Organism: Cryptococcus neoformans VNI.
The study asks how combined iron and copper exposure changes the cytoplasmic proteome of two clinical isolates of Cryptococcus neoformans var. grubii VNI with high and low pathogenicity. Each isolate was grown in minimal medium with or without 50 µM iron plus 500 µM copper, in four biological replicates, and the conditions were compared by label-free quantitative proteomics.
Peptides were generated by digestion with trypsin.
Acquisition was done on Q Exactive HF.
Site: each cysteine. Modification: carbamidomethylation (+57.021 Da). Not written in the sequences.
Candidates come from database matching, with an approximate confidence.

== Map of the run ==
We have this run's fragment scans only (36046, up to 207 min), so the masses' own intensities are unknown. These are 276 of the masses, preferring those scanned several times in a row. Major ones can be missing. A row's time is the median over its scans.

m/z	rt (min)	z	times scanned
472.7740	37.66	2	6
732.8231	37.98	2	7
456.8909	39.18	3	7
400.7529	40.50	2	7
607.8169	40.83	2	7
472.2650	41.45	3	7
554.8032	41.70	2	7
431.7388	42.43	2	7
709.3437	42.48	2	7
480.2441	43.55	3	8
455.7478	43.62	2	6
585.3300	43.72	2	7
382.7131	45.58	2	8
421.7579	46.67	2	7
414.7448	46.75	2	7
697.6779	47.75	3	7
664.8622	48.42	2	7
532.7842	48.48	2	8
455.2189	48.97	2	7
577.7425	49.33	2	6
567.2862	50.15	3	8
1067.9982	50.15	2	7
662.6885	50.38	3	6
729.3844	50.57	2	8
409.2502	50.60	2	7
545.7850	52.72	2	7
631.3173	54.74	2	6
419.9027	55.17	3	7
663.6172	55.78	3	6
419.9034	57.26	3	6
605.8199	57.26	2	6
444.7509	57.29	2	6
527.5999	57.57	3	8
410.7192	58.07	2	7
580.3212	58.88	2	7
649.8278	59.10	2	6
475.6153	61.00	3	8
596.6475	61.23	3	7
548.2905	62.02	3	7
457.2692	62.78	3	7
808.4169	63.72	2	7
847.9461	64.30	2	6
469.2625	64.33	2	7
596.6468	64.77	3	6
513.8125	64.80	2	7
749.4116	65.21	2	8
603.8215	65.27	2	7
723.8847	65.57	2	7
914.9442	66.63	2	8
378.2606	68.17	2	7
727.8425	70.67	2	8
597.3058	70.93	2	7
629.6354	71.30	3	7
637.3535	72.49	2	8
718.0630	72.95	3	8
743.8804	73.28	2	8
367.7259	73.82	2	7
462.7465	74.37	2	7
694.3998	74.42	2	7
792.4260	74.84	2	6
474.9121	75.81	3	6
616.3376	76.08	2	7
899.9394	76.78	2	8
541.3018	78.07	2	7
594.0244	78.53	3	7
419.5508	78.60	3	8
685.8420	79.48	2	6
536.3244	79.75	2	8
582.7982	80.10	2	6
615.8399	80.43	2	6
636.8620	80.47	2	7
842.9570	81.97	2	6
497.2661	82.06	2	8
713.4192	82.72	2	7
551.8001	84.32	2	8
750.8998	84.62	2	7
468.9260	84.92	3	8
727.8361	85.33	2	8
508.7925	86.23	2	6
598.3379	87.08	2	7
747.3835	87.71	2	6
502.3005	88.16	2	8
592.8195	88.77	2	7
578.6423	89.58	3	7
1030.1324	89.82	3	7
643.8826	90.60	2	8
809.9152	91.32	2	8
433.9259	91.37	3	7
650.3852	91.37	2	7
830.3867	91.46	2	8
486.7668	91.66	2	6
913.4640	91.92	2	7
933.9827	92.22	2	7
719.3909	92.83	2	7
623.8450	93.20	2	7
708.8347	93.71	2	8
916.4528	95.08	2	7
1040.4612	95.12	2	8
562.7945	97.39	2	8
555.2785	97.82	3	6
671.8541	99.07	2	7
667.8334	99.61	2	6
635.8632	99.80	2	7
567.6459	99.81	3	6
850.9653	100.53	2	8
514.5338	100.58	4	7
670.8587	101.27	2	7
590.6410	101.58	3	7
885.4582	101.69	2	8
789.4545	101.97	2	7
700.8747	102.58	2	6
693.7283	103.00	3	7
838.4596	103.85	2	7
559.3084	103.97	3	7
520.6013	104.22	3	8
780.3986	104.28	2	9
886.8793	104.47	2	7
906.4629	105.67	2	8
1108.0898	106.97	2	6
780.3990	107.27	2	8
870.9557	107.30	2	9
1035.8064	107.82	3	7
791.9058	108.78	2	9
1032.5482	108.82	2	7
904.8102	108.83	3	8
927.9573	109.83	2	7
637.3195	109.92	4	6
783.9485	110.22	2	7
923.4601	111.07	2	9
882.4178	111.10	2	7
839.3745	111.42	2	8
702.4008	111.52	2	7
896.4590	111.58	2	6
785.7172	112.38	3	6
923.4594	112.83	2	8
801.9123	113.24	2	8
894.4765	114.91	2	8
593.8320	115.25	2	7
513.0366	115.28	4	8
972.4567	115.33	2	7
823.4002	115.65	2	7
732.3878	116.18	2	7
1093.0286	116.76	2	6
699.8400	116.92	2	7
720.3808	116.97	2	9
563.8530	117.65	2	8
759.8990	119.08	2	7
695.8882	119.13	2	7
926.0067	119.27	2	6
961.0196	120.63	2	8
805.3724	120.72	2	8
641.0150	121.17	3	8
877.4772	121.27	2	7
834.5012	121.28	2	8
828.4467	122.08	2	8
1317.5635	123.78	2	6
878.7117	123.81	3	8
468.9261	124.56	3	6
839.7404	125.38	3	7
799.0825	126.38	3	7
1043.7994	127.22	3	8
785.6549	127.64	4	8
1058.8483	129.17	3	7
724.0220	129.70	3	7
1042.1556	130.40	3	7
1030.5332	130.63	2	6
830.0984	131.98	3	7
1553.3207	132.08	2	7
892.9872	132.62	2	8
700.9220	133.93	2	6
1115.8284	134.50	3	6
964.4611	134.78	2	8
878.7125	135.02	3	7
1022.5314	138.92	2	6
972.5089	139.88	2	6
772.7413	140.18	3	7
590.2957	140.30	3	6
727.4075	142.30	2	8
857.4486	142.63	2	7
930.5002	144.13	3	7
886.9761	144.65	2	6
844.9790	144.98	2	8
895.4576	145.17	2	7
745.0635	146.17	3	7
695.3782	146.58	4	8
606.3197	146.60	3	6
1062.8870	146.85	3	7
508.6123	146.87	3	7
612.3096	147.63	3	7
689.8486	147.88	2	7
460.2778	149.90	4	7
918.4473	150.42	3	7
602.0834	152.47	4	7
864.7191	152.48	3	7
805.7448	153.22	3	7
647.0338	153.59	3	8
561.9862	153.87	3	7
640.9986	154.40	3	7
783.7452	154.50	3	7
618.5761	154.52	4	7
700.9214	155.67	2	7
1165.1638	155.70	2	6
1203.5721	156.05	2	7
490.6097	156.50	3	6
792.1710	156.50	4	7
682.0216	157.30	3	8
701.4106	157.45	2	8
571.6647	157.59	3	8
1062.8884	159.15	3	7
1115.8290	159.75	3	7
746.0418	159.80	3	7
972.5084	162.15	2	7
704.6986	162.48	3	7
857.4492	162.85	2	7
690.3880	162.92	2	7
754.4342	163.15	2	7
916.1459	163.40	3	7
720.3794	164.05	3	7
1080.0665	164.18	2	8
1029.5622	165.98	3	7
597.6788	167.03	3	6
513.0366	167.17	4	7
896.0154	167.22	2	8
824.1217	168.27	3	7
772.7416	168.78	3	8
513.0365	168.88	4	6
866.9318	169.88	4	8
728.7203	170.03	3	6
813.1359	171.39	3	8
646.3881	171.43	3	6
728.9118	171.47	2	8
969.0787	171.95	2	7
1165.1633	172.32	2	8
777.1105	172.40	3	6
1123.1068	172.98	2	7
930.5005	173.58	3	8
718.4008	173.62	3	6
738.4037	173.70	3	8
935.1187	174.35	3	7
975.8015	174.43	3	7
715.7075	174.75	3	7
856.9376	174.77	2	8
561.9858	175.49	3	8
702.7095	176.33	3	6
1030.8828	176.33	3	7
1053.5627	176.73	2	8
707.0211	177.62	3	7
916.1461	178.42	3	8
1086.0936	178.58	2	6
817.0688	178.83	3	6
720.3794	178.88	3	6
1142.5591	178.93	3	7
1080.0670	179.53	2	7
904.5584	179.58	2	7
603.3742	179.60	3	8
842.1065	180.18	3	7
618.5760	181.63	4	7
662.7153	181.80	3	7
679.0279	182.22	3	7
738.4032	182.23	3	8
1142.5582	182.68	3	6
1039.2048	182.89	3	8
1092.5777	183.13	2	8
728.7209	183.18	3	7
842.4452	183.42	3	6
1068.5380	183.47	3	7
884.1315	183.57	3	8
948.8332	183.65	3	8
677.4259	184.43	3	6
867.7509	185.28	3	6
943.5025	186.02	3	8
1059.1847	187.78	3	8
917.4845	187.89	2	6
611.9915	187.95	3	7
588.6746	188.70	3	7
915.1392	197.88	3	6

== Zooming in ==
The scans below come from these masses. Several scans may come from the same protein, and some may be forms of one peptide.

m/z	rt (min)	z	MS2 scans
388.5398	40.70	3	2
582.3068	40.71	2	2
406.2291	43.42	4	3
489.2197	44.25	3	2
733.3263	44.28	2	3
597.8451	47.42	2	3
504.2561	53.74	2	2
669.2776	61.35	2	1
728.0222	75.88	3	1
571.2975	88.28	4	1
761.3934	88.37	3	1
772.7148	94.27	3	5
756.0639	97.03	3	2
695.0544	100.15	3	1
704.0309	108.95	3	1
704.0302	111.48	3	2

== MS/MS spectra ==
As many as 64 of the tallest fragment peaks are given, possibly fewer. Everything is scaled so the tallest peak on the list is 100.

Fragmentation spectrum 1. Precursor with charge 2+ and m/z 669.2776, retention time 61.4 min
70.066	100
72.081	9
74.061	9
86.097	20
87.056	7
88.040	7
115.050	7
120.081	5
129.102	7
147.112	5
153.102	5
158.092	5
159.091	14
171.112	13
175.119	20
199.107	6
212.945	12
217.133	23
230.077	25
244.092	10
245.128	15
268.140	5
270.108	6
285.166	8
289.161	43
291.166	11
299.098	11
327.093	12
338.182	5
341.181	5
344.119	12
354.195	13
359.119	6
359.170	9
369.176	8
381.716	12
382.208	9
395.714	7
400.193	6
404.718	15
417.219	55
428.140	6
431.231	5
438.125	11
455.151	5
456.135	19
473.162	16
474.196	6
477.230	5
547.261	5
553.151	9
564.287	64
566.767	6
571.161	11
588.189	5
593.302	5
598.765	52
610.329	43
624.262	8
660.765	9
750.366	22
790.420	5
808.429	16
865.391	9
Fragment ions: {"y4": 564.287, "y3": 417.219, "y2": 289.161, "b3": 230.077, "y5": 750.366, "y1": 175.119, "b5-NH3": 456.135, "b5": 473.162, "W immonium": 159.091, "b4": 344.119, "b4-NH3": 327.093, "b6-NH3": 571.161, "internal NE": 244.092, "parent-NH3²⁺": 660.765, "y6": 865.391, "b2": 115.050, "D immonium": 88.040, "a2": 87.056, "y3-NH3": 400.193, "internal DNE": 359.119, "b6": 588.189, "y4-NH3": 547.261, "F immonium": 120.081, "b5-H2O": 455.151, "y1-NH3": 158.092}
Peptide: GGDNEDWFQNR
How sure: firm, 99%
Further peaks fit a co-eluting peptide: QRPLDPTPFNDVM[+15.9949]ADGSK (3+, m/z 668.65): y1 147.112, b2 285.166, y3 291.166, y5 477.230, b5 610.329, y6 624.262, b7 808.429

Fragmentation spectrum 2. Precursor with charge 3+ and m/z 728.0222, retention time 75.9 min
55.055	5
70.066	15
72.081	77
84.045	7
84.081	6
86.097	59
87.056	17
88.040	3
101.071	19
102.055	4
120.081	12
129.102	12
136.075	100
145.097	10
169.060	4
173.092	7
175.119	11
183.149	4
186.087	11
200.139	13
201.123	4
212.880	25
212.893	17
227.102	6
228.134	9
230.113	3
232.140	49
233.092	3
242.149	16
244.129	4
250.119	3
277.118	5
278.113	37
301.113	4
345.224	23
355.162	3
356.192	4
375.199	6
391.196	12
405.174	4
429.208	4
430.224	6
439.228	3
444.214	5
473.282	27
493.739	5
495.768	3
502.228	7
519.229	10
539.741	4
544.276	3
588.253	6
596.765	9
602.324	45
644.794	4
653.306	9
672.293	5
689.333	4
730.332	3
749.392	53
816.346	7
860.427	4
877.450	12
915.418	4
Fragment ions: {"Y immonium": 136.075, "V immonium": 72.081, "L/I immonium": 86.097, "y6": 749.392, "y2": 232.140, "y5": 602.324, "internal YN": 278.113, "y4": 473.282, "y3": 345.224, "Q immonium": 101.071, "N immonium": 87.056, "internal LQ": 242.149, "internal NL-CO": 200.139, "y7": 877.450, "internal YNL": 391.196, "F immonium": 120.081, "b2": 186.087, "y1": 175.119, "b11²⁺": 596.765, "b12²⁺": 653.306, "internal NL": 228.134, "E-H2O immonium": 84.045, "b8": 816.346, "y7-H2O²⁺": 430.224, "K-NH3 immonium": 84.081, "b11-NH3²⁺": 588.253, "y6²⁺": 375.199, "b6": 672.293, "internal FE": 277.118, "E immonium": 102.055, "internal QFE": 405.174, "internal DK": 244.129, "internal NLQ": 356.192, "b2-NH3": 169.060, "b9": 915.418, "b3": 301.113, "b10²⁺": 539.741, "y7-NH3": 860.427, "b12-NH3²⁺": 644.794, "b4": 429.208, "D immonium": 88.040, "y9-NH3²⁺": 544.276, "internal YN-CO": 250.119, "y8²⁺": 495.768, "y7²⁺": 439.228}
Peptide: ANDKNESGVYNLQFEQLGR
How sure: firm, 99%

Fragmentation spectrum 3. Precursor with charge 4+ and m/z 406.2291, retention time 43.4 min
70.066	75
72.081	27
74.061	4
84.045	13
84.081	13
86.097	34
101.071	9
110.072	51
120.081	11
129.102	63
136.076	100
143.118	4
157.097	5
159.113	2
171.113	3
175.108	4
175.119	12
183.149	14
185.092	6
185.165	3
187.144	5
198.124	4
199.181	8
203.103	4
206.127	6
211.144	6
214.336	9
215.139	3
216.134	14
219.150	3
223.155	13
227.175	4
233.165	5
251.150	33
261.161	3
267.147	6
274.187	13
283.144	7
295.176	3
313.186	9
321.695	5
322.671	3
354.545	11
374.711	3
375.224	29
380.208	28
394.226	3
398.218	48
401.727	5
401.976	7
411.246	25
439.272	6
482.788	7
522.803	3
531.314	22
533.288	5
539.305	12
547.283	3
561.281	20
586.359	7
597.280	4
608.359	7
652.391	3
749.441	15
Fragment ions: {"Y immonium": 136.076, "P immonium": 70.066, "H immonium": 110.072, "b3": 398.218, "L/I immonium": 86.097, "b2": 251.150, "y6²⁺": 375.224, "b3-H2O": 380.208, "V immonium": 72.081, "y3": 411.246, "y9²⁺": 531.314, "b4": 561.281, "y6": 749.441, "internal SK": 216.134, "internal PI-CO": 183.149, "Q-NH3 immonium": 84.045, "K-NH3 immonium": 84.081, "y2": 274.187, "a2": 223.155, "y4": 539.305, "y1": 175.119, "F immonium": 120.081, "y9³⁺": 354.545, "internal PSK": 313.186, "Q immonium": 101.071, "y8²⁺": 482.788, "parent-NH3⁴⁺": 401.976, "internal PS": 185.092, "internal PI": 211.144, "y7²⁺": 439.272, "y3²⁺": 206.127, "internal LF-CO": 233.165, "internal PS-CO": 157.097, "parent-H2O⁴⁺": 401.727, "a4": 533.288, "internal SK-H2O": 198.124, "y5": 652.391, "internal LF": 261.161, "y9-NH3²⁺": 522.803, "internal PSK-H2O": 295.176}
Peptide: HLFYPSKPIQHVR
How sure: firm, 99%

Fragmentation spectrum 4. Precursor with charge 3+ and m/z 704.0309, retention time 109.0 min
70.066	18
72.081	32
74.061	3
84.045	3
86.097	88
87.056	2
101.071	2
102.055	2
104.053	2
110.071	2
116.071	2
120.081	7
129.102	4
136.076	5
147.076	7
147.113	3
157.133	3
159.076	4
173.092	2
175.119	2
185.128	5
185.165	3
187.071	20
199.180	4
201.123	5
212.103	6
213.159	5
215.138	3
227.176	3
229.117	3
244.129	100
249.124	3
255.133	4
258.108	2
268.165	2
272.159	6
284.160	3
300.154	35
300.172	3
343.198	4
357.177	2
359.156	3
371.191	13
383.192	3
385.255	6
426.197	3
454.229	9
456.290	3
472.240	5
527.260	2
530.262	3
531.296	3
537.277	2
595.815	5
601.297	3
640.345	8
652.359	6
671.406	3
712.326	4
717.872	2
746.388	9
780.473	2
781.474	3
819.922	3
Fragment ions: {"L/I immonium": 86.097, "b3": 300.154, "b2": 187.071, "P immonium": 70.066, "b4": 371.191, "b5-H2O": 454.229, "y14²⁺": 746.388, "F immonium": 120.081, "a3": 272.159, "y12²⁺": 652.359, "y3": 385.255, "internal PN": 212.103, "y11²⁺": 595.815, "b5": 472.240, "internal AL": 185.128, "a2": 159.076, "a4": 343.198, "b6-H2O": 601.297, "E-H2O immonium": 84.045, "y10²⁺": 531.296, "T immonium": 74.061, "y15²⁺": 819.922, "y4": 456.290, "internal AL-CO": 157.133, "internal TF": 249.124, "internal AT": 173.092, "y7": 780.473, "y1": 175.119, "H immonium": 110.071, "N immonium": 87.056, "E immonium": 102.055, "M immonium": 104.053, "y13²⁺": 717.872}
Peptide: DALATFGMLEGSHPNIAPLR
How sure: firm, 99%

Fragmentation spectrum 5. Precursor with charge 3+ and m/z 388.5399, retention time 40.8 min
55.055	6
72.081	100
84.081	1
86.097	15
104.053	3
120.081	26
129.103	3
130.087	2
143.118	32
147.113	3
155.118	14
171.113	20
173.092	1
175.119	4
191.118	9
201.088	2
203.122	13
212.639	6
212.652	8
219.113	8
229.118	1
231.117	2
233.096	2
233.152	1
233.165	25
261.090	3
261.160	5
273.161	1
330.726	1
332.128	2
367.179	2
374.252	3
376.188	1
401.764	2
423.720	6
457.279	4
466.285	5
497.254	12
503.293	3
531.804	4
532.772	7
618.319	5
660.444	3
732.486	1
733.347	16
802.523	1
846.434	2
Fragment ions: {"V immonium": 72.081, "a2": 143.118, "F immonium": 120.081, "internal FI-CO": 233.165, "b2": 171.113, "y6": 733.347, "L/I immonium": 86.097, "y8²⁺": 497.254, "internal AF-CO": 191.118, "internal AF": 219.113, "y9²⁺": 532.772, "y7²⁺": 423.720, "internal FI": 261.160, "y5": 618.319, "y1": 175.119, "y4": 503.293, "y3": 374.252, "internal EA": 201.088, "y7": 846.434, "y6²⁺": 367.179, "internal FID": 376.188, "K-NH3 immonium": 84.081, "internal ID": 229.118, "internal EA-CO": 173.092}
Peptide: VAFIDDEAKR
How sure: firm, 99%

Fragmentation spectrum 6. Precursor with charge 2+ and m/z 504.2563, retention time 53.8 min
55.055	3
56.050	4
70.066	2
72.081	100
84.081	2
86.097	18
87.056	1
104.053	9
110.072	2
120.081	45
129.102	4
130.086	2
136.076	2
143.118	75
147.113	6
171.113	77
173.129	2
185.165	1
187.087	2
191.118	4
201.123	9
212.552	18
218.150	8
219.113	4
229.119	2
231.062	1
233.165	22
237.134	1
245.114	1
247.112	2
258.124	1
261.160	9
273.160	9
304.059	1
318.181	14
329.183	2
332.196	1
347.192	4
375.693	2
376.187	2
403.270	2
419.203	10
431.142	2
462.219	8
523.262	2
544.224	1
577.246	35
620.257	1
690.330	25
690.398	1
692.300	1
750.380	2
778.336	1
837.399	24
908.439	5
Against scan 5, the neutral mass is about 156.10 Da lighter. Recurring here: that scan's b2. Moved by the same mass: that scan's y3 to 218.150 (y2 here), y4 to 347.192 (y3 here), y5 to 462.219 (y4 here), y6 to 577.246 (y5 here), y7 to 690.330 (y6 here).
Fragment ions: {"V immonium": 72.081, "b2": 171.113, "a2": 143.118, "F immonium": 120.081, "y5": 577.246, "y6": 690.330, "y7": 837.399, "internal FI-CO": 233.165, "L/I immonium": 86.097, "b3": 318.181, "y7²⁺": 419.203, "internal FI": 261.160, "y2-NH3": 201.123, "y2": 218.150, "y4": 462.219, "y1": 147.113, "y8": 908.439, "internal AF": 219.113, "internal AF-CO": 191.118, "y3": 347.192, "y1-H2O": 129.102, "K-NH3 immonium": 84.081, "internal DDEA": 431.142, "internal ID": 229.119, "y1-NH3": 130.086, "internal FID": 376.187, "y3-H2O": 329.183, "internal AFI": 332.196, "internal DD": 231.062}
Peptide: VAFIDDEAK
How sure: firm, 99%

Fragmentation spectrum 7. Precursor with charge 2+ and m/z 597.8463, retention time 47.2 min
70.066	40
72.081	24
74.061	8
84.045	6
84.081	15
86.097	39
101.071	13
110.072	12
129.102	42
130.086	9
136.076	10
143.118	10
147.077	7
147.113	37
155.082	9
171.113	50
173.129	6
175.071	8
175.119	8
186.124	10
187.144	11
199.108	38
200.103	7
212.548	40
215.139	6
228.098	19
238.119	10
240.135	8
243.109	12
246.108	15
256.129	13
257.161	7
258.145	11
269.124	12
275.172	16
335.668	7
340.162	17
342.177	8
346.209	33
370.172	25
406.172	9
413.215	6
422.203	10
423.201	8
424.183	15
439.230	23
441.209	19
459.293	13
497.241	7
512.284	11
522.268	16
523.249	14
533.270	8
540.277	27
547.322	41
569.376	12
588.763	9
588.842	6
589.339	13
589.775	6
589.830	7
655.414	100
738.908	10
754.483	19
Fragment ions: {"y6": 655.414, "a2": 171.113, "y1-H2O": 129.102, "y11²⁺": 547.322, "P immonium": 70.066, "L/I immonium": 86.097, "b2": 199.108, "y1": 147.113, "y3": 346.209, "b6": 540.277, "b4": 370.172, "V immonium": 72.081, "internal PGNAV": 439.230, "b5": 441.209, "y7": 754.483, "internal PGNA": 340.162, "y2": 275.172, "b6-H2O": 522.268, "b5-NH3": 424.183, "K-NH3 immonium": 84.081, "b6-NH3": 523.249, "y4": 459.293, "parent-NH3²⁺": 589.339, "b3": 256.129, "Q immonium": 101.071, "internal PGN": 269.124, "internal GNA": 243.109, "a6": 512.284, "y2-NH3": 258.145, "b3-H2O": 238.119, "y1-NH3": 130.086, "internal PG": 155.082, "a4": 342.177, "b5-H2O": 423.201, "a1": 74.061, "y2-H2O": 257.161, "internal AQ": 200.103, "a5": 413.215, "parent-H2O²⁺": 588.842, "Q-NH3 immonium": 84.045}
Peptide: TPGNAVPVIAQK
How sure: firm, 99%

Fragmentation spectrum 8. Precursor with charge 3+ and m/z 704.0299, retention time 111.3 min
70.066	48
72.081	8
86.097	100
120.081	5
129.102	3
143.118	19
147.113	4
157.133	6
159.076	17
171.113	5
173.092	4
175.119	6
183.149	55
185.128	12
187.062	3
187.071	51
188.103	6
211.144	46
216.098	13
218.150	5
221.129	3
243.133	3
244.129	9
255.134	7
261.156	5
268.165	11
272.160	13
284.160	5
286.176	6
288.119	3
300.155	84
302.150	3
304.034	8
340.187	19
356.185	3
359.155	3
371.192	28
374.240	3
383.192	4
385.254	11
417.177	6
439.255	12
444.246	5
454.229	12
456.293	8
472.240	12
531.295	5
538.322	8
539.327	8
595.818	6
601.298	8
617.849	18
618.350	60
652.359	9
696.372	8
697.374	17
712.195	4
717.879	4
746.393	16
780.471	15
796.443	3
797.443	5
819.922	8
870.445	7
Same precursor as scan 4, but 2 min later. The peaks in common include that scan's y4, y7, y10²⁺, y11²⁺, y12²⁺, y13²⁺, y14²⁺ and y15²⁺.
Fragment ions: {"L/I immonium": 86.097, "b3": 300.155, "internal PL-CO": 183.149, "b2": 187.071, "P immonium": 70.066, "internal PL": 211.144, "b4": 371.192, "a2": 159.076, "y14²⁺": 746.393, "y7": 780.471, "a3": 272.160, "internal AL": 185.128, "b5-H2O": 454.229, "b5": 472.240, "y3": 385.254, "internal LAT-H2O": 268.165, "y12²⁺": 652.359, "y15²⁺": 819.922, "y4": 456.293, "b6-H2O": 601.298, "y16²⁺": 870.445, "y1": 175.119, "internal LAT": 286.176, "y11²⁺": 595.818, "internal AL-CO": 157.133, "a5": 444.246, "y10²⁺": 531.295, "F immonium": 120.081, "internal AT": 173.092, "y13²⁺": 717.879, "internal LE": 243.133}
Peptide: DALATFGMLEGSHPNIAPLR
How sure: firm, 99%

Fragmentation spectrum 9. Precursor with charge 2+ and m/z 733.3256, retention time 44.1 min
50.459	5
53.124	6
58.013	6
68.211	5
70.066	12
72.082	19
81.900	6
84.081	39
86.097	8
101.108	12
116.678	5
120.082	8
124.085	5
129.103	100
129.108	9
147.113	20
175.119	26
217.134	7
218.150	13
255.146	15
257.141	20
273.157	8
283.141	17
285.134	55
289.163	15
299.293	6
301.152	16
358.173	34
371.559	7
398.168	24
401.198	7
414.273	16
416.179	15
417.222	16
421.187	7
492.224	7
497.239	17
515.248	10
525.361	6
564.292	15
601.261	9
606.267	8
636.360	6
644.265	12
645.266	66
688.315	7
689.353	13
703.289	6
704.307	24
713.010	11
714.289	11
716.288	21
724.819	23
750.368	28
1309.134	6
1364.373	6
Compared with scan 1, the neutral mass is about 128.10 Da heavier. Shared peaks include that scan's y1, y2, y3, y4 and y5. Shifted by that mass: scan 1's b3 to 358.173 (b4 here), b5 to 601.261 (b6 here), b6 to 716.288 (b7 here).
Fragment ions: {"K-NH3 immonium": 84.081, "b4": 358.173, "y5": 750.368, "y1": 175.119, "parent-NH3²⁺": 724.819, "b7": 716.288, "y3": 417.222, "y4": 564.292, "y2": 289.163, "a1": 101.108, "b6": 601.261, "F immonium": 120.082}
Peptide: KGGDNEDWFQNR
How sure: firm, 99%

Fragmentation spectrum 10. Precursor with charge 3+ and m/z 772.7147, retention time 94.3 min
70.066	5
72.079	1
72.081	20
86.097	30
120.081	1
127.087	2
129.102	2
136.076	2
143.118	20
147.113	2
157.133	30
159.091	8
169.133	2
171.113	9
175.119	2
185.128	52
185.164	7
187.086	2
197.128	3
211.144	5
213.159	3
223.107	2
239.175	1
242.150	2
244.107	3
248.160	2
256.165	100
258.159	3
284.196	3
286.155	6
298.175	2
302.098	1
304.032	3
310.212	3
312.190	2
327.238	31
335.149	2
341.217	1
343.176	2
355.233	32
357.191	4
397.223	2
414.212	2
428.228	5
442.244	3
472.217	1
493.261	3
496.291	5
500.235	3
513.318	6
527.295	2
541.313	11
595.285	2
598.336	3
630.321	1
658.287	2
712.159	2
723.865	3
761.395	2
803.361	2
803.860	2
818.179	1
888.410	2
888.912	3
Fragment ions: {"b3": 256.165, "b2": 185.128, "b4": 355.233, "a4": 327.238, "L/I immonium": 86.097, "a2": 157.133, "V immonium": 72.081, "internal AV-CO": 143.118, "b5": 541.313, "internal AV": 171.113, "a5": 513.318, "internal VW": 286.155, "internal AVW": 357.191, "internal VW-CO": 258.159, "y5": 493.261, "b6": 598.336, "internal LAV": 284.196, "y18²⁺ iso1": 888.912, "internal WG": 244.107, "internal GAI": 242.150, "y1-H2O": 129.102, "internal AVWG": 414.212, "y1": 147.113, "y16²⁺ iso1": 803.860, "y18²⁺": 888.410, "y2": 248.160, "y16²⁺": 803.361, "internal VWG": 343.176, "internal WGLD": 472.217, "y6": 630.321, "internal VGAI": 341.217, "internal DAD": 302.098}
Peptide: ALAVWGLDADSVGAISCHGTSTK
How sure: good, 90%

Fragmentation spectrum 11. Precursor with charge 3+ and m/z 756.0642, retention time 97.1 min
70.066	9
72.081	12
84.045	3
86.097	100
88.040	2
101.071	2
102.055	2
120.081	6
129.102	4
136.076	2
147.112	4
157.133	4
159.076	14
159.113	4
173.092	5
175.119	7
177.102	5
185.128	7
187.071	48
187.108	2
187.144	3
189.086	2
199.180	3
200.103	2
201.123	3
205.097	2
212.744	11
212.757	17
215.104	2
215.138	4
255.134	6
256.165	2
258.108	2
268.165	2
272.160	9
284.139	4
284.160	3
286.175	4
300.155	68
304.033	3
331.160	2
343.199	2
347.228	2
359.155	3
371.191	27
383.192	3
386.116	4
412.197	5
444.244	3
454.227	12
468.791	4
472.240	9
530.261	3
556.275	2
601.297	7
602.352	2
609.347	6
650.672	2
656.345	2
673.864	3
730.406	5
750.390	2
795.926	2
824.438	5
Against scan 4, this peptide measures about 156.10 Da heavier. Shared peaks include that scan's b2, b3, b4, b5 and y1. Moved by the same mass, divided by the ion's charge: scan 4's y10²⁺ to 609.347 (y11²⁺ here), y11²⁺ to 673.864 (y12²⁺ here), y12²⁺ to 730.406 (y13²⁺ here), y13²⁺ to 795.926 (y14²⁺ here), y14²⁺ to 824.438 (y15²⁺ here).
Fragment ions: {"L/I immonium": 86.097, "b3": 300.155, "b2": 187.071, "b4": 371.191, "a2": 159.076, "b5-H2O": 454.227, "P immonium": 70.066, "b5": 472.240, "a3": 272.160, "b6-H2O": 601.297, "internal AL": 185.128, "y1": 175.119, "y11²⁺": 609.347, "F immonium": 120.081, "y15²⁺": 824.438, "y13²⁺": 730.406, "internal FG-CO": 177.102, "internal AT": 173.092, "y8²⁺": 468.791, "internal AL-CO": 157.133, "internal LAT": 286.175, "a5": 444.244, "y12²⁺": 673.864, "E-H2O immonium": 84.045, "y18³⁺": 656.345, "parent-NH3³⁺": 750.390, "y14²⁺": 795.926, "internal LAT-H2O": 268.165, "internal ALA": 256.165, "internal FG": 205.097, "a1": 88.040, "E immonium": 102.055, "a4": 343.199}
Peptide: DALATFGMLEGSHPNIAPLRR
How sure: firm, 99%

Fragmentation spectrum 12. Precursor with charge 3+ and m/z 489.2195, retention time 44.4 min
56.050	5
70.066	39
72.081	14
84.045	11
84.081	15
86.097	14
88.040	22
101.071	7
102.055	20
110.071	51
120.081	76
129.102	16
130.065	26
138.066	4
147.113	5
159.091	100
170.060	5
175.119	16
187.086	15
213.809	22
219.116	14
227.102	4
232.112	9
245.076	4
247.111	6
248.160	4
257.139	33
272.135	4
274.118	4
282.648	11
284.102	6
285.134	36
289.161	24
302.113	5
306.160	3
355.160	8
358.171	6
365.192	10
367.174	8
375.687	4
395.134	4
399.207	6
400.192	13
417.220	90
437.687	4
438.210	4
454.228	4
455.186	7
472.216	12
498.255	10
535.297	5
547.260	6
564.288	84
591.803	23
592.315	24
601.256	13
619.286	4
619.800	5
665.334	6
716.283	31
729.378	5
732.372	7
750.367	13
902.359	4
Same neutral mass as scan 9, at another charge and at about the same time. Shared peaks include scan 9's b4, b6, b7, y1, y2, y3, y4 and y5.
Fragment ions: {"W immonium": 159.091, "y3": 417.220, "y4": 564.288, "F immonium": 120.081, "b7": 716.283, "y2": 289.161, "D immonium": 88.040, "E immonium": 102.055, "y1": 175.119, "K-NH3 immonium": 84.081, "y3-NH3": 400.192, "b6": 601.256, "y5": 750.367, "b5": 472.216, "y4²⁺": 282.648, "E-H2O immonium": 84.045, "y5-NH3²⁺": 367.174, "b5-NH3": 455.186, "Q immonium": 101.071, "y3-H2O": 399.207, "y4-NH3": 547.260, "b4": 358.171, "internal DW": 302.113, "internal DW-CO": 274.118, "y2-NH3": 272.135, "internal ED": 245.076, "y5²⁺": 375.687, "b8": 902.359}
Peptide: KGGDNEDWFQNR
How sure: firm, 99%

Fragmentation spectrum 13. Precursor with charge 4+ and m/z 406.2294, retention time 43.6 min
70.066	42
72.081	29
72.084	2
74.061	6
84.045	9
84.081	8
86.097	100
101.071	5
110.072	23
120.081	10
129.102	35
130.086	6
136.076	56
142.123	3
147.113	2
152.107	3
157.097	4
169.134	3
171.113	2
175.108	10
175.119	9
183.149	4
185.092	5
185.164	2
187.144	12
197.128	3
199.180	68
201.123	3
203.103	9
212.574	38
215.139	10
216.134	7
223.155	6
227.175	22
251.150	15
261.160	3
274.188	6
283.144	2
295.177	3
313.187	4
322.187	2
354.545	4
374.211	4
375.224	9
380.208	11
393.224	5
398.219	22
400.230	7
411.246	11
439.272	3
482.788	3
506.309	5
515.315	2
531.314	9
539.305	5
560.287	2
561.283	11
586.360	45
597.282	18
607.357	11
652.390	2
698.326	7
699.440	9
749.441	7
Same precursor as scan 3 and at about the same time. Shared peaks include scan 3's y4, y5, y6, y6²⁺, y7²⁺, y8²⁺, y9²⁺ and y9³⁺.
Fragment ions: {"L/I immonium": 86.097, "Y immonium": 136.076, "P immonium": 70.066, "V immonium": 72.081, "H immonium": 110.072, "b3": 398.219, "b2": 251.150, "b4": 561.283, "b3-H2O": 380.208, "y3": 411.246, "F immonium": 120.081, "y9²⁺": 531.314, "Q-NH3 immonium": 84.045, "y1": 175.119, "y6²⁺": 375.224, "K-NH3 immonium": 84.081, "internal SK": 216.134, "y6": 749.441, "a2": 223.155, "y2": 274.188, "y4": 539.305, "Q immonium": 101.071, "internal PS": 185.092, "internal PS-CO": 157.097, "internal PSK": 313.187, "y9³⁺": 354.545, "internal PSK-H2O": 295.177, "y7²⁺": 439.272, "internal LF": 261.160, "y8²⁺": 482.788, "y5": 652.390}
Peptide: HLFYPSKPIQHVR
How sure: firm, 99%

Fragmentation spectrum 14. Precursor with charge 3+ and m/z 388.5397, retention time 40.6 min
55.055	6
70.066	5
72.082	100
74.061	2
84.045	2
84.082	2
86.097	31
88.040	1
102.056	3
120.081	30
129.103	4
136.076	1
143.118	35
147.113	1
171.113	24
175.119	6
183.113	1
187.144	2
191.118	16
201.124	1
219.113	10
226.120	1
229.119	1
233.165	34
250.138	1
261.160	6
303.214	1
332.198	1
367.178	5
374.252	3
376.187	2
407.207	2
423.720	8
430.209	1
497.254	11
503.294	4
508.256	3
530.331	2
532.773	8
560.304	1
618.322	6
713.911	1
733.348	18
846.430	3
Same precursor as scan 5 and at about the same time. Shared peaks include scan 5's y4, y5, y6, y6²⁺, y7, y7²⁺, y8²⁺ and y9²⁺.
Fragment ions: {"V immonium": 72.082, "a2": 143.118, "internal FI-CO": 233.165, "L/I immonium": 86.097, "F immonium": 120.081, "b2": 171.113, "y6": 733.348, "internal AF-CO": 191.118, "y8²⁺": 497.254, "internal AF": 219.113, "y9²⁺": 532.773, "y7²⁺": 423.720, "y1": 175.119, "y5": 618.322, "internal FI": 261.160, "y6²⁺": 367.178, "y4": 503.294, "y3": 374.252, "y7": 846.430, "E immonium": 102.056, "K-NH3 immonium": 84.082, "internal FID": 376.187, "E-H2O immonium": 84.045, "D immonium": 88.040, "internal ID": 229.119, "y2": 303.214, "internal ID-CO": 201.124, "internal AFI": 332.198}
Peptide: VAFIDDEAKR
How sure: firm, 99%

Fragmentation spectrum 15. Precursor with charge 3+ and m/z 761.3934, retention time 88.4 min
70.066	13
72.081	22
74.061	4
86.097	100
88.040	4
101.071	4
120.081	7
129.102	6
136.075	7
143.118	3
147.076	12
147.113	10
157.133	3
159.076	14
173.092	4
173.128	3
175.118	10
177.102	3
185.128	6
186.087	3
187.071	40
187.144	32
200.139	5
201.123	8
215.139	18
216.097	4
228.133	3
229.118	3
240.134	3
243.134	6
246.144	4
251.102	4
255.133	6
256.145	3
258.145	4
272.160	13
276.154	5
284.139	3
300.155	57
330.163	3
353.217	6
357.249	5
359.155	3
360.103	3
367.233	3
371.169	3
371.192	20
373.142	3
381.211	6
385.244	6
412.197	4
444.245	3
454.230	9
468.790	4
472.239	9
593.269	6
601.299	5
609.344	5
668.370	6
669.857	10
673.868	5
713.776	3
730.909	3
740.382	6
Compared with scan 11, this peptide measures about 15.99 Da heavier. Recurring here: that scan's b2, b3, b4, b5, y1, y8²⁺, y11²⁺ and y12²⁺.
Fragment ions: {"L/I immonium": 86.097, "b3": 300.155, "b2": 187.071, "b4": 371.192, "internal LE-CO": 215.139, "a2": 159.076, "a3": 272.160, "P immonium": 70.066, "y1": 175.118, "b5": 472.239, "b5-H2O": 454.230, "F immonium": 120.081, "internal LE": 243.134, "internal AL": 185.128, "b6-H2O": 601.299, "internal NI-CO": 200.139, "y11²⁺": 609.344, "y12²⁺": 673.868, "T immonium": 74.061, "internal AT": 173.092, "y8²⁺": 468.790, "a1": 88.040, "internal NI": 228.133, "a5": 444.245, "internal AL-CO": 157.133}
Peptide: DALATFGM[+15.9949]LEGSHPNIAPLRR
How sure: good, 90%

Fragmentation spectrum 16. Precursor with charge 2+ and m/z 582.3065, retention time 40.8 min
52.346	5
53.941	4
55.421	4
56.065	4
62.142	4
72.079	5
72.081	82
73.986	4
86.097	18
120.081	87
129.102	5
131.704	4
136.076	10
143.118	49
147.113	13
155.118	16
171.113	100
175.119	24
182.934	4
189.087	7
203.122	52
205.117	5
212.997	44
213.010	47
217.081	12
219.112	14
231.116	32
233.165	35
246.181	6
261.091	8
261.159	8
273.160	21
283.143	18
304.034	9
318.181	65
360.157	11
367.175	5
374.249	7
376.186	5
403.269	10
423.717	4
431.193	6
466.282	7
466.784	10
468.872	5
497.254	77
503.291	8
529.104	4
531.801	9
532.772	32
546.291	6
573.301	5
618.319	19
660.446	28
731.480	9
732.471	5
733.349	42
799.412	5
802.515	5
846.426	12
Same neutral mass as scan 5, in a different charge state and at about the same time. The peaks in common include that scan's y4, y5, y6, y6²⁺, y7, y7²⁺, y8²⁺ and y9²⁺.
Fragment ions: {"b2": 171.113, "F immonium": 120.081, "V immonium": 72.081, "y8²⁺": 497.254, "b3": 318.181, "a2": 143.118, "y6": 733.349, "internal FI-CO": 233.165, "y9²⁺": 532.772, "y1": 175.119, "y5": 618.319, "L/I immonium": 86.097, "internal AF": 219.112, "y7": 846.426, "y4": 503.291, "internal FI": 261.159, "y3": 374.249, "b5": 546.291, "parent-H2O²⁺": 573.301, "internal FID": 376.186, "y6²⁺": 367.175, "y7²⁺": 423.717}
Peptide: VAFIDDEAKR
How sure: firm, 99%

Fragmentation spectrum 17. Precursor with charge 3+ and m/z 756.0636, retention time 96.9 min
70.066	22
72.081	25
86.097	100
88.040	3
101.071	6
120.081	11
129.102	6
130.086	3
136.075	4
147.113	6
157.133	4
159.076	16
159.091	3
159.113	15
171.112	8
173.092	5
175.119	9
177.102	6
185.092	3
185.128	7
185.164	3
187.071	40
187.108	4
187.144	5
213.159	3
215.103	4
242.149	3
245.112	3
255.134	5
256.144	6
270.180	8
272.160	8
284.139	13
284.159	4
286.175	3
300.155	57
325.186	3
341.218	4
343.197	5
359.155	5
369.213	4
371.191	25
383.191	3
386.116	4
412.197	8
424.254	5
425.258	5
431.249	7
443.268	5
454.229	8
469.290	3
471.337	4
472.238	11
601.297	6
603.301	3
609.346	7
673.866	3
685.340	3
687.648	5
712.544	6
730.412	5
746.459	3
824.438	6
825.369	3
Same precursor as scan 11 and at about the same time. The peaks in common include that scan's b3, b4, b5, y1, y11²⁺, y12²⁺, y13²⁺ and y15²⁺.
Fragment ions: {"L/I immonium": 86.097, "b3": 300.155, "b2": 187.071, "b4": 371.191, "P immonium": 70.066, "a2": 159.076, "F immonium": 120.081, "b5": 472.238, "y1": 175.119, "b5-H2O": 454.229, "a3": 272.160, "y11²⁺": 609.346, "internal AL": 185.128, "y15²⁺": 824.438, "b6-H2O": 601.297, "y13²⁺": 730.412, "a4": 343.197, "internal AT": 173.092, "internal AL-CO": 157.133, "internal PNI": 325.186, "y12²⁺": 673.866, "internal LAT": 286.175, "a1": 88.040}
Peptide: DALATFGMLEGSHPNIAPLRR
How sure: good, 90%

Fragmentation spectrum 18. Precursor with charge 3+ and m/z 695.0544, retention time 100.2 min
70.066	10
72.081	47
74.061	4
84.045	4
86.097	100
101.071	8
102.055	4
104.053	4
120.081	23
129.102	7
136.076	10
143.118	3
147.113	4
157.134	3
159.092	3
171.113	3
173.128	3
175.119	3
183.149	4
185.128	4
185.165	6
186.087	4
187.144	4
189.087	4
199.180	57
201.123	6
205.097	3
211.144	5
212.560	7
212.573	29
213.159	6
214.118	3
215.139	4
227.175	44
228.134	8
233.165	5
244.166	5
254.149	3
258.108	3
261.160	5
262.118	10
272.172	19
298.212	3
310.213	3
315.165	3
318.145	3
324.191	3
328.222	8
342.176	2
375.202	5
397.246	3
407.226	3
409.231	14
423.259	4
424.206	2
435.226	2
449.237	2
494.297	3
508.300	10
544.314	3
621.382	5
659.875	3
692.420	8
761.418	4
Fragment ions: {"L/I immonium": 86.097, "a2": 199.180, "V immonium": 72.081, "b2": 227.175, "F immonium": 120.081, "y2": 272.172, "y3": 409.231, "internal GFG": 262.118, "y4": 508.300, "P immonium": 70.066, "b3": 328.222, "Q immonium": 101.071, "y6": 692.420, "internal QV": 228.134, "internal IV-CO": 185.165, "internal IV": 213.159, "y5": 621.382, "internal GQ": 186.087, "internal TS": 189.087, "internal AI": 185.128, "Q-NH3 immonium": 84.045, "internal LT-CO": 187.144, "y15²⁺": 761.418, "internal LT": 215.139, "T immonium": 74.061, "y1": 175.119, "b5-H2O": 544.314, "internal VGG": 214.118, "internal FG": 205.097, "internal VA-CO": 143.118, "b4-H2O": 397.246, "b3-H2O": 310.213, "internal AI-CO": 157.134, "internal VA": 171.113, "internal GQVG": 342.176, "internal LTSF": 449.237}
Peptide: LLTSFGFGQVGGQVAIVHPR
How sure: good, 90%

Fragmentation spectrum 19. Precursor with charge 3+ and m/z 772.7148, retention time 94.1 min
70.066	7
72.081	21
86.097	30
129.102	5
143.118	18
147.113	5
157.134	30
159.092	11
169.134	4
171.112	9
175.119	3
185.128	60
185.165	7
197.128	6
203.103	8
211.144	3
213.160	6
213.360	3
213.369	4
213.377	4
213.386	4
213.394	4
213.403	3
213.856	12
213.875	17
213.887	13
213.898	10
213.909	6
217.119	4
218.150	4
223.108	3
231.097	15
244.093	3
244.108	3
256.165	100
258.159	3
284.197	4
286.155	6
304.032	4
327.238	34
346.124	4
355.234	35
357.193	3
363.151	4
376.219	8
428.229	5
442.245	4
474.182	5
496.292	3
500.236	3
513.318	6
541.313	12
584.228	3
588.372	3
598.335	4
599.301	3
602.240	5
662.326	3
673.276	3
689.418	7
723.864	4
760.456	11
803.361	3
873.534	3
The same precursor as scan 10 and at about the same time. Recurring here: that scan's b2, b3, b4, b5, b6, y1 and y16²⁺.
Fragment ions: {"b3": 256.165, "b2": 185.128, "b4": 355.234, "a4": 327.238, "a2": 157.134, "L/I immonium": 86.097, "V immonium": 72.081, "internal AV-CO": 143.118, "b5": 541.313, "internal AV": 171.112, "a5": 513.318, "internal VW": 286.155, "y1": 147.113, "y1-H2O": 129.102, "b6": 598.335, "internal LAV": 284.197, "internal AVW": 357.193, "y16²⁺": 803.361, "internal WG": 244.108, "internal VW-CO": 258.159}
Peptide: ALAVWGLDADSVGAISCHGTSTK
How sure: good, 90%

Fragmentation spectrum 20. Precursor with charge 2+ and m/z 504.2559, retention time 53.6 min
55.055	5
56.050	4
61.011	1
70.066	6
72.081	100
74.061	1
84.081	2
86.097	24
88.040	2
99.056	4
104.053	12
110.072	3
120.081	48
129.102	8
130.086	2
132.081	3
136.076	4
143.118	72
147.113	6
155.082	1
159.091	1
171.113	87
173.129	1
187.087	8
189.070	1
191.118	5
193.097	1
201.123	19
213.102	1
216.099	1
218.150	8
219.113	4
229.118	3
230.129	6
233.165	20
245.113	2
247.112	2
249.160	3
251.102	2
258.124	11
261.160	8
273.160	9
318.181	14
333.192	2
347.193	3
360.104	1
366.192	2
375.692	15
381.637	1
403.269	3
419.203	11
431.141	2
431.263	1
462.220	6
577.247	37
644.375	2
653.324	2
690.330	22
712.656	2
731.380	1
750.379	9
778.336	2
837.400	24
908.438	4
The same precursor as scan 6 and at about the same time. Shared peaks include scan 6's y2, y3, y4, y5, y6, y7, y7²⁺ and y8.
Fragment ions: {"V immonium": 72.081, "b2": 171.113, "a2": 143.118, "F immonium": 120.081, "y5": 577.247, "L/I immonium": 86.097, "y7": 837.400, "y6": 690.330, "internal FI-CO": 233.165, "y2-NH3": 201.123, "b3": 318.181, "y7²⁺": 419.203, "y2": 218.150, "internal FI": 261.160, "y1-H2O": 129.102, "y1": 147.113, "y4": 462.220, "internal AF-CO": 191.118, "y8": 908.438, "internal AF": 219.113, "internal ID": 229.118, "y3": 347.193, "a4": 403.269, "internal DDEA": 431.141, "y1-NH3": 130.086, "K-NH3 immonium": 84.081, "D immonium": 88.040, "internal DDE": 360.104, "b4": 431.263}
Peptide: VAFIDDEAK
How sure: firm, 99%

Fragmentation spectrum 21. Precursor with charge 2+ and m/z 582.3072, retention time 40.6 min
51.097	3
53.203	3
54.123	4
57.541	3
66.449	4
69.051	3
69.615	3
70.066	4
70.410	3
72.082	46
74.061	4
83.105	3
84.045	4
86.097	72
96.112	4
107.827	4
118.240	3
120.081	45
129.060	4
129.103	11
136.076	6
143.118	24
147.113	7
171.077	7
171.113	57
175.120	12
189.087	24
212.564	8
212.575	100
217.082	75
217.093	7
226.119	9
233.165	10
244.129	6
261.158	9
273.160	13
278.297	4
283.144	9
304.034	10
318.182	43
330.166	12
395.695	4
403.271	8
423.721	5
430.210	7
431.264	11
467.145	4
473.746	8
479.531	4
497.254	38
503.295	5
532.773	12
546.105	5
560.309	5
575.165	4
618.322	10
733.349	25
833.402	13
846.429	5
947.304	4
Same precursor as scan 16 and at about the same time. Recurring here: that scan's y1, y4, y5, y6, y7, y7²⁺, y8²⁺ and y9²⁺.
Fragment ions: {"L/I immonium": 86.097, "b2": 171.113, "V immonium": 72.082, "F immonium": 120.081, "b3": 318.182, "y8²⁺": 497.254, "y6": 733.349, "a2": 143.118, "y9²⁺": 532.773, "y1": 175.120, "b4": 431.264, "internal FI-CO": 233.165, "y5": 618.322, "internal FI": 261.158, "a4": 403.271, "y4": 503.295, "y7": 846.429, "y7²⁺": 423.721, "E-H2O immonium": 84.045}
Peptide: VAFIDDEAKR
How sure: firm, 99%

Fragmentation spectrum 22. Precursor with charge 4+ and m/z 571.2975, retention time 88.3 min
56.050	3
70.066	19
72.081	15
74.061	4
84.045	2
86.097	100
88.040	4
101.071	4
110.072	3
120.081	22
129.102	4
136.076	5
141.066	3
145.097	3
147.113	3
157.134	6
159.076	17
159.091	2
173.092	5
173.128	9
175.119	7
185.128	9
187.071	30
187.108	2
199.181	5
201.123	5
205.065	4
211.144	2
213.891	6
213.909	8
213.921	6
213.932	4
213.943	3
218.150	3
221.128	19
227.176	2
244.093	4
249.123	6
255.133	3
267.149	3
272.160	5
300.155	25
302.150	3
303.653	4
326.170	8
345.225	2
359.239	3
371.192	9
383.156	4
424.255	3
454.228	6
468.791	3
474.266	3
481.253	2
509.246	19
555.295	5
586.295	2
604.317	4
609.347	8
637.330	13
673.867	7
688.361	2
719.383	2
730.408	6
Same neutral mass as scan 15, in a different charge state and at about the same time. The peaks in common include that scan's b2, b3, b4, y1, y8²⁺, y11²⁺ and y12²⁺.
Fragment ions: {"L/I immonium": 86.097, "b2": 187.071, "b3": 300.155, "F immonium": 120.081, "P immonium": 70.066, "internal TF-CO": 221.128, "a2": 159.076, "internal AL": 185.128, "b4": 371.192, "y11²⁺": 609.347, "y12²⁺": 673.867, "y1": 175.119, "internal AL-CO": 157.134, "y13²⁺": 730.408, "internal TF": 249.123, "b5-H2O": 454.228, "a3": 272.160, "internal AT": 173.092, "y15³⁺": 555.295, "internal GM[+15.9949]": 205.065, "T immonium": 74.061, "a1": 88.040, "y16³⁺": 604.317, "internal AT-CO": 145.097, "y8²⁺": 468.791, "H immonium": 110.072, "internal PL": 211.144, "E-H2O immonium": 84.045}
Peptide: DALATFGM[+15.9949]LEGSHPNIAPLRR
How sure: firm, 99%
Further peaks fit a co-eluting peptide: HSGNIPLDQIYDIAR (3+, m/z 571.30): y3 359.239, y4 474.266, b5 509.246, y5 637.330, b7 719.383

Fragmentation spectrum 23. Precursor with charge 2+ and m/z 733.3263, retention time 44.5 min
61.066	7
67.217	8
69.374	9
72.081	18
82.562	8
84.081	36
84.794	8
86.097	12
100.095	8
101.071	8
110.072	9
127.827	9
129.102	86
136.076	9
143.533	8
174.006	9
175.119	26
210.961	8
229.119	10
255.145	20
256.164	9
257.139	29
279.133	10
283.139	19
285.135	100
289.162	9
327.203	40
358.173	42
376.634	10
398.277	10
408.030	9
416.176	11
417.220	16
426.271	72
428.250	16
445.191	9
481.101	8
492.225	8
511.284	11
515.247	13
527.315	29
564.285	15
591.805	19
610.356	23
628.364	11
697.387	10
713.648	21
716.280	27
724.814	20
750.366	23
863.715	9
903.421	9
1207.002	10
The same neutral mass as scan 12, at another charge and at about the same time. The peaks in common include that scan's b4, b7, y1, y2, y3, y4 and y5.
Fragment ions: {"b4": 358.173, "K-NH3 immonium": 84.081, "b7": 716.280, "y1": 175.119, "y5": 750.366, "parent-NH3²⁺": 724.814, "y3": 417.220, "y4": 564.285, "y2": 289.162, "Q immonium": 101.071}
Peptide: KGGDNEDWFQNR
How sure: firm, 99%

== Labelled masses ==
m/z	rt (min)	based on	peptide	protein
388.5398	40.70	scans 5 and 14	VAFIDDEAKR	Fatty acid synthase subunit alpha, fungi type (J9VSX5)
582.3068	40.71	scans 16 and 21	VAFIDDEAKR	Fatty acid synthase subunit alpha, fungi type (J9VSX5)
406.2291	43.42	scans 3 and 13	HLFYPSKPIQHVR	Fatty acid synthase subunit alpha, fungi type (J9VSX5)
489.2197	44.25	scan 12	KGGDNEDWFQNR	Fatty acid synthase subunit alpha, fungi type (J9VSX5)
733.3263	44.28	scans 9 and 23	KGGDNEDWFQNR	Fatty acid synthase subunit alpha, fungi type (J9VSX5)
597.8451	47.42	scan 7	TPGNAVPVIAQK	Fatty acid synthase subunit alpha, fungi type (J9VSX5)
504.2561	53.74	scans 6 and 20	VAFIDDEAK	Fatty acid synthase subunit alpha, fungi type (J9VSX5)
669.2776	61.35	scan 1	GGDNEDWFQNR	Fatty acid synthase subunit alpha, fungi type (J9VSX5)
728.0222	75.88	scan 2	ANDKNESGVYNLQFEQLGR	Fatty acid synthase subunit alpha, fungi type (J9VSX5)
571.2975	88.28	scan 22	DALATFGM[+15.9949]LEGSHPNIAPLRR	Fatty acid synthase subunit alpha, fungi type (J9VSX5)
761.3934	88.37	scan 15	DALATFGM[+15.9949]LEGSHPNIAPLRR	Fatty acid synthase subunit alpha, fungi type (J9VSX5)
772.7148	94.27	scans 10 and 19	ALAVWGLDADSVGAISCHGTSTK	Fatty acid synthase subunit alpha, fungi type (J9VSX5)
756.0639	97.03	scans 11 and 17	DALATFGMLEGSHPNIAPLRR	Fatty acid synthase subunit alpha, fungi type (J9VSX5)
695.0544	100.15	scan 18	LLTSFGFGQVGGQVAIVHPR	Fatty acid synthase subunit alpha, fungi type (J9VSX5)
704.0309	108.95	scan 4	DALATFGMLEGSHPNIAPLR	Fatty acid synthase subunit alpha, fungi type (J9VSX5)
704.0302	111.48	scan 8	DALATFGMLEGSHPNIAPLR	Fatty acid synthase subunit alpha, fungi type (J9VSX5)

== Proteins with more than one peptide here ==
- Scans 1, 2, 3, 4, 5, 6, 7, 8, 9, 10, 11, 12, 13, 14, 15, 16, 17, 18, 19, 20, 21, 22 and 23: 11 peptides of Fatty acid synthase subunit alpha, fungi type (CNAG_02100, J9VSX5). These scans cover residues 1044-1065, 1069-1143, 1188-1200 and 1205-1224 of its 1438 residues.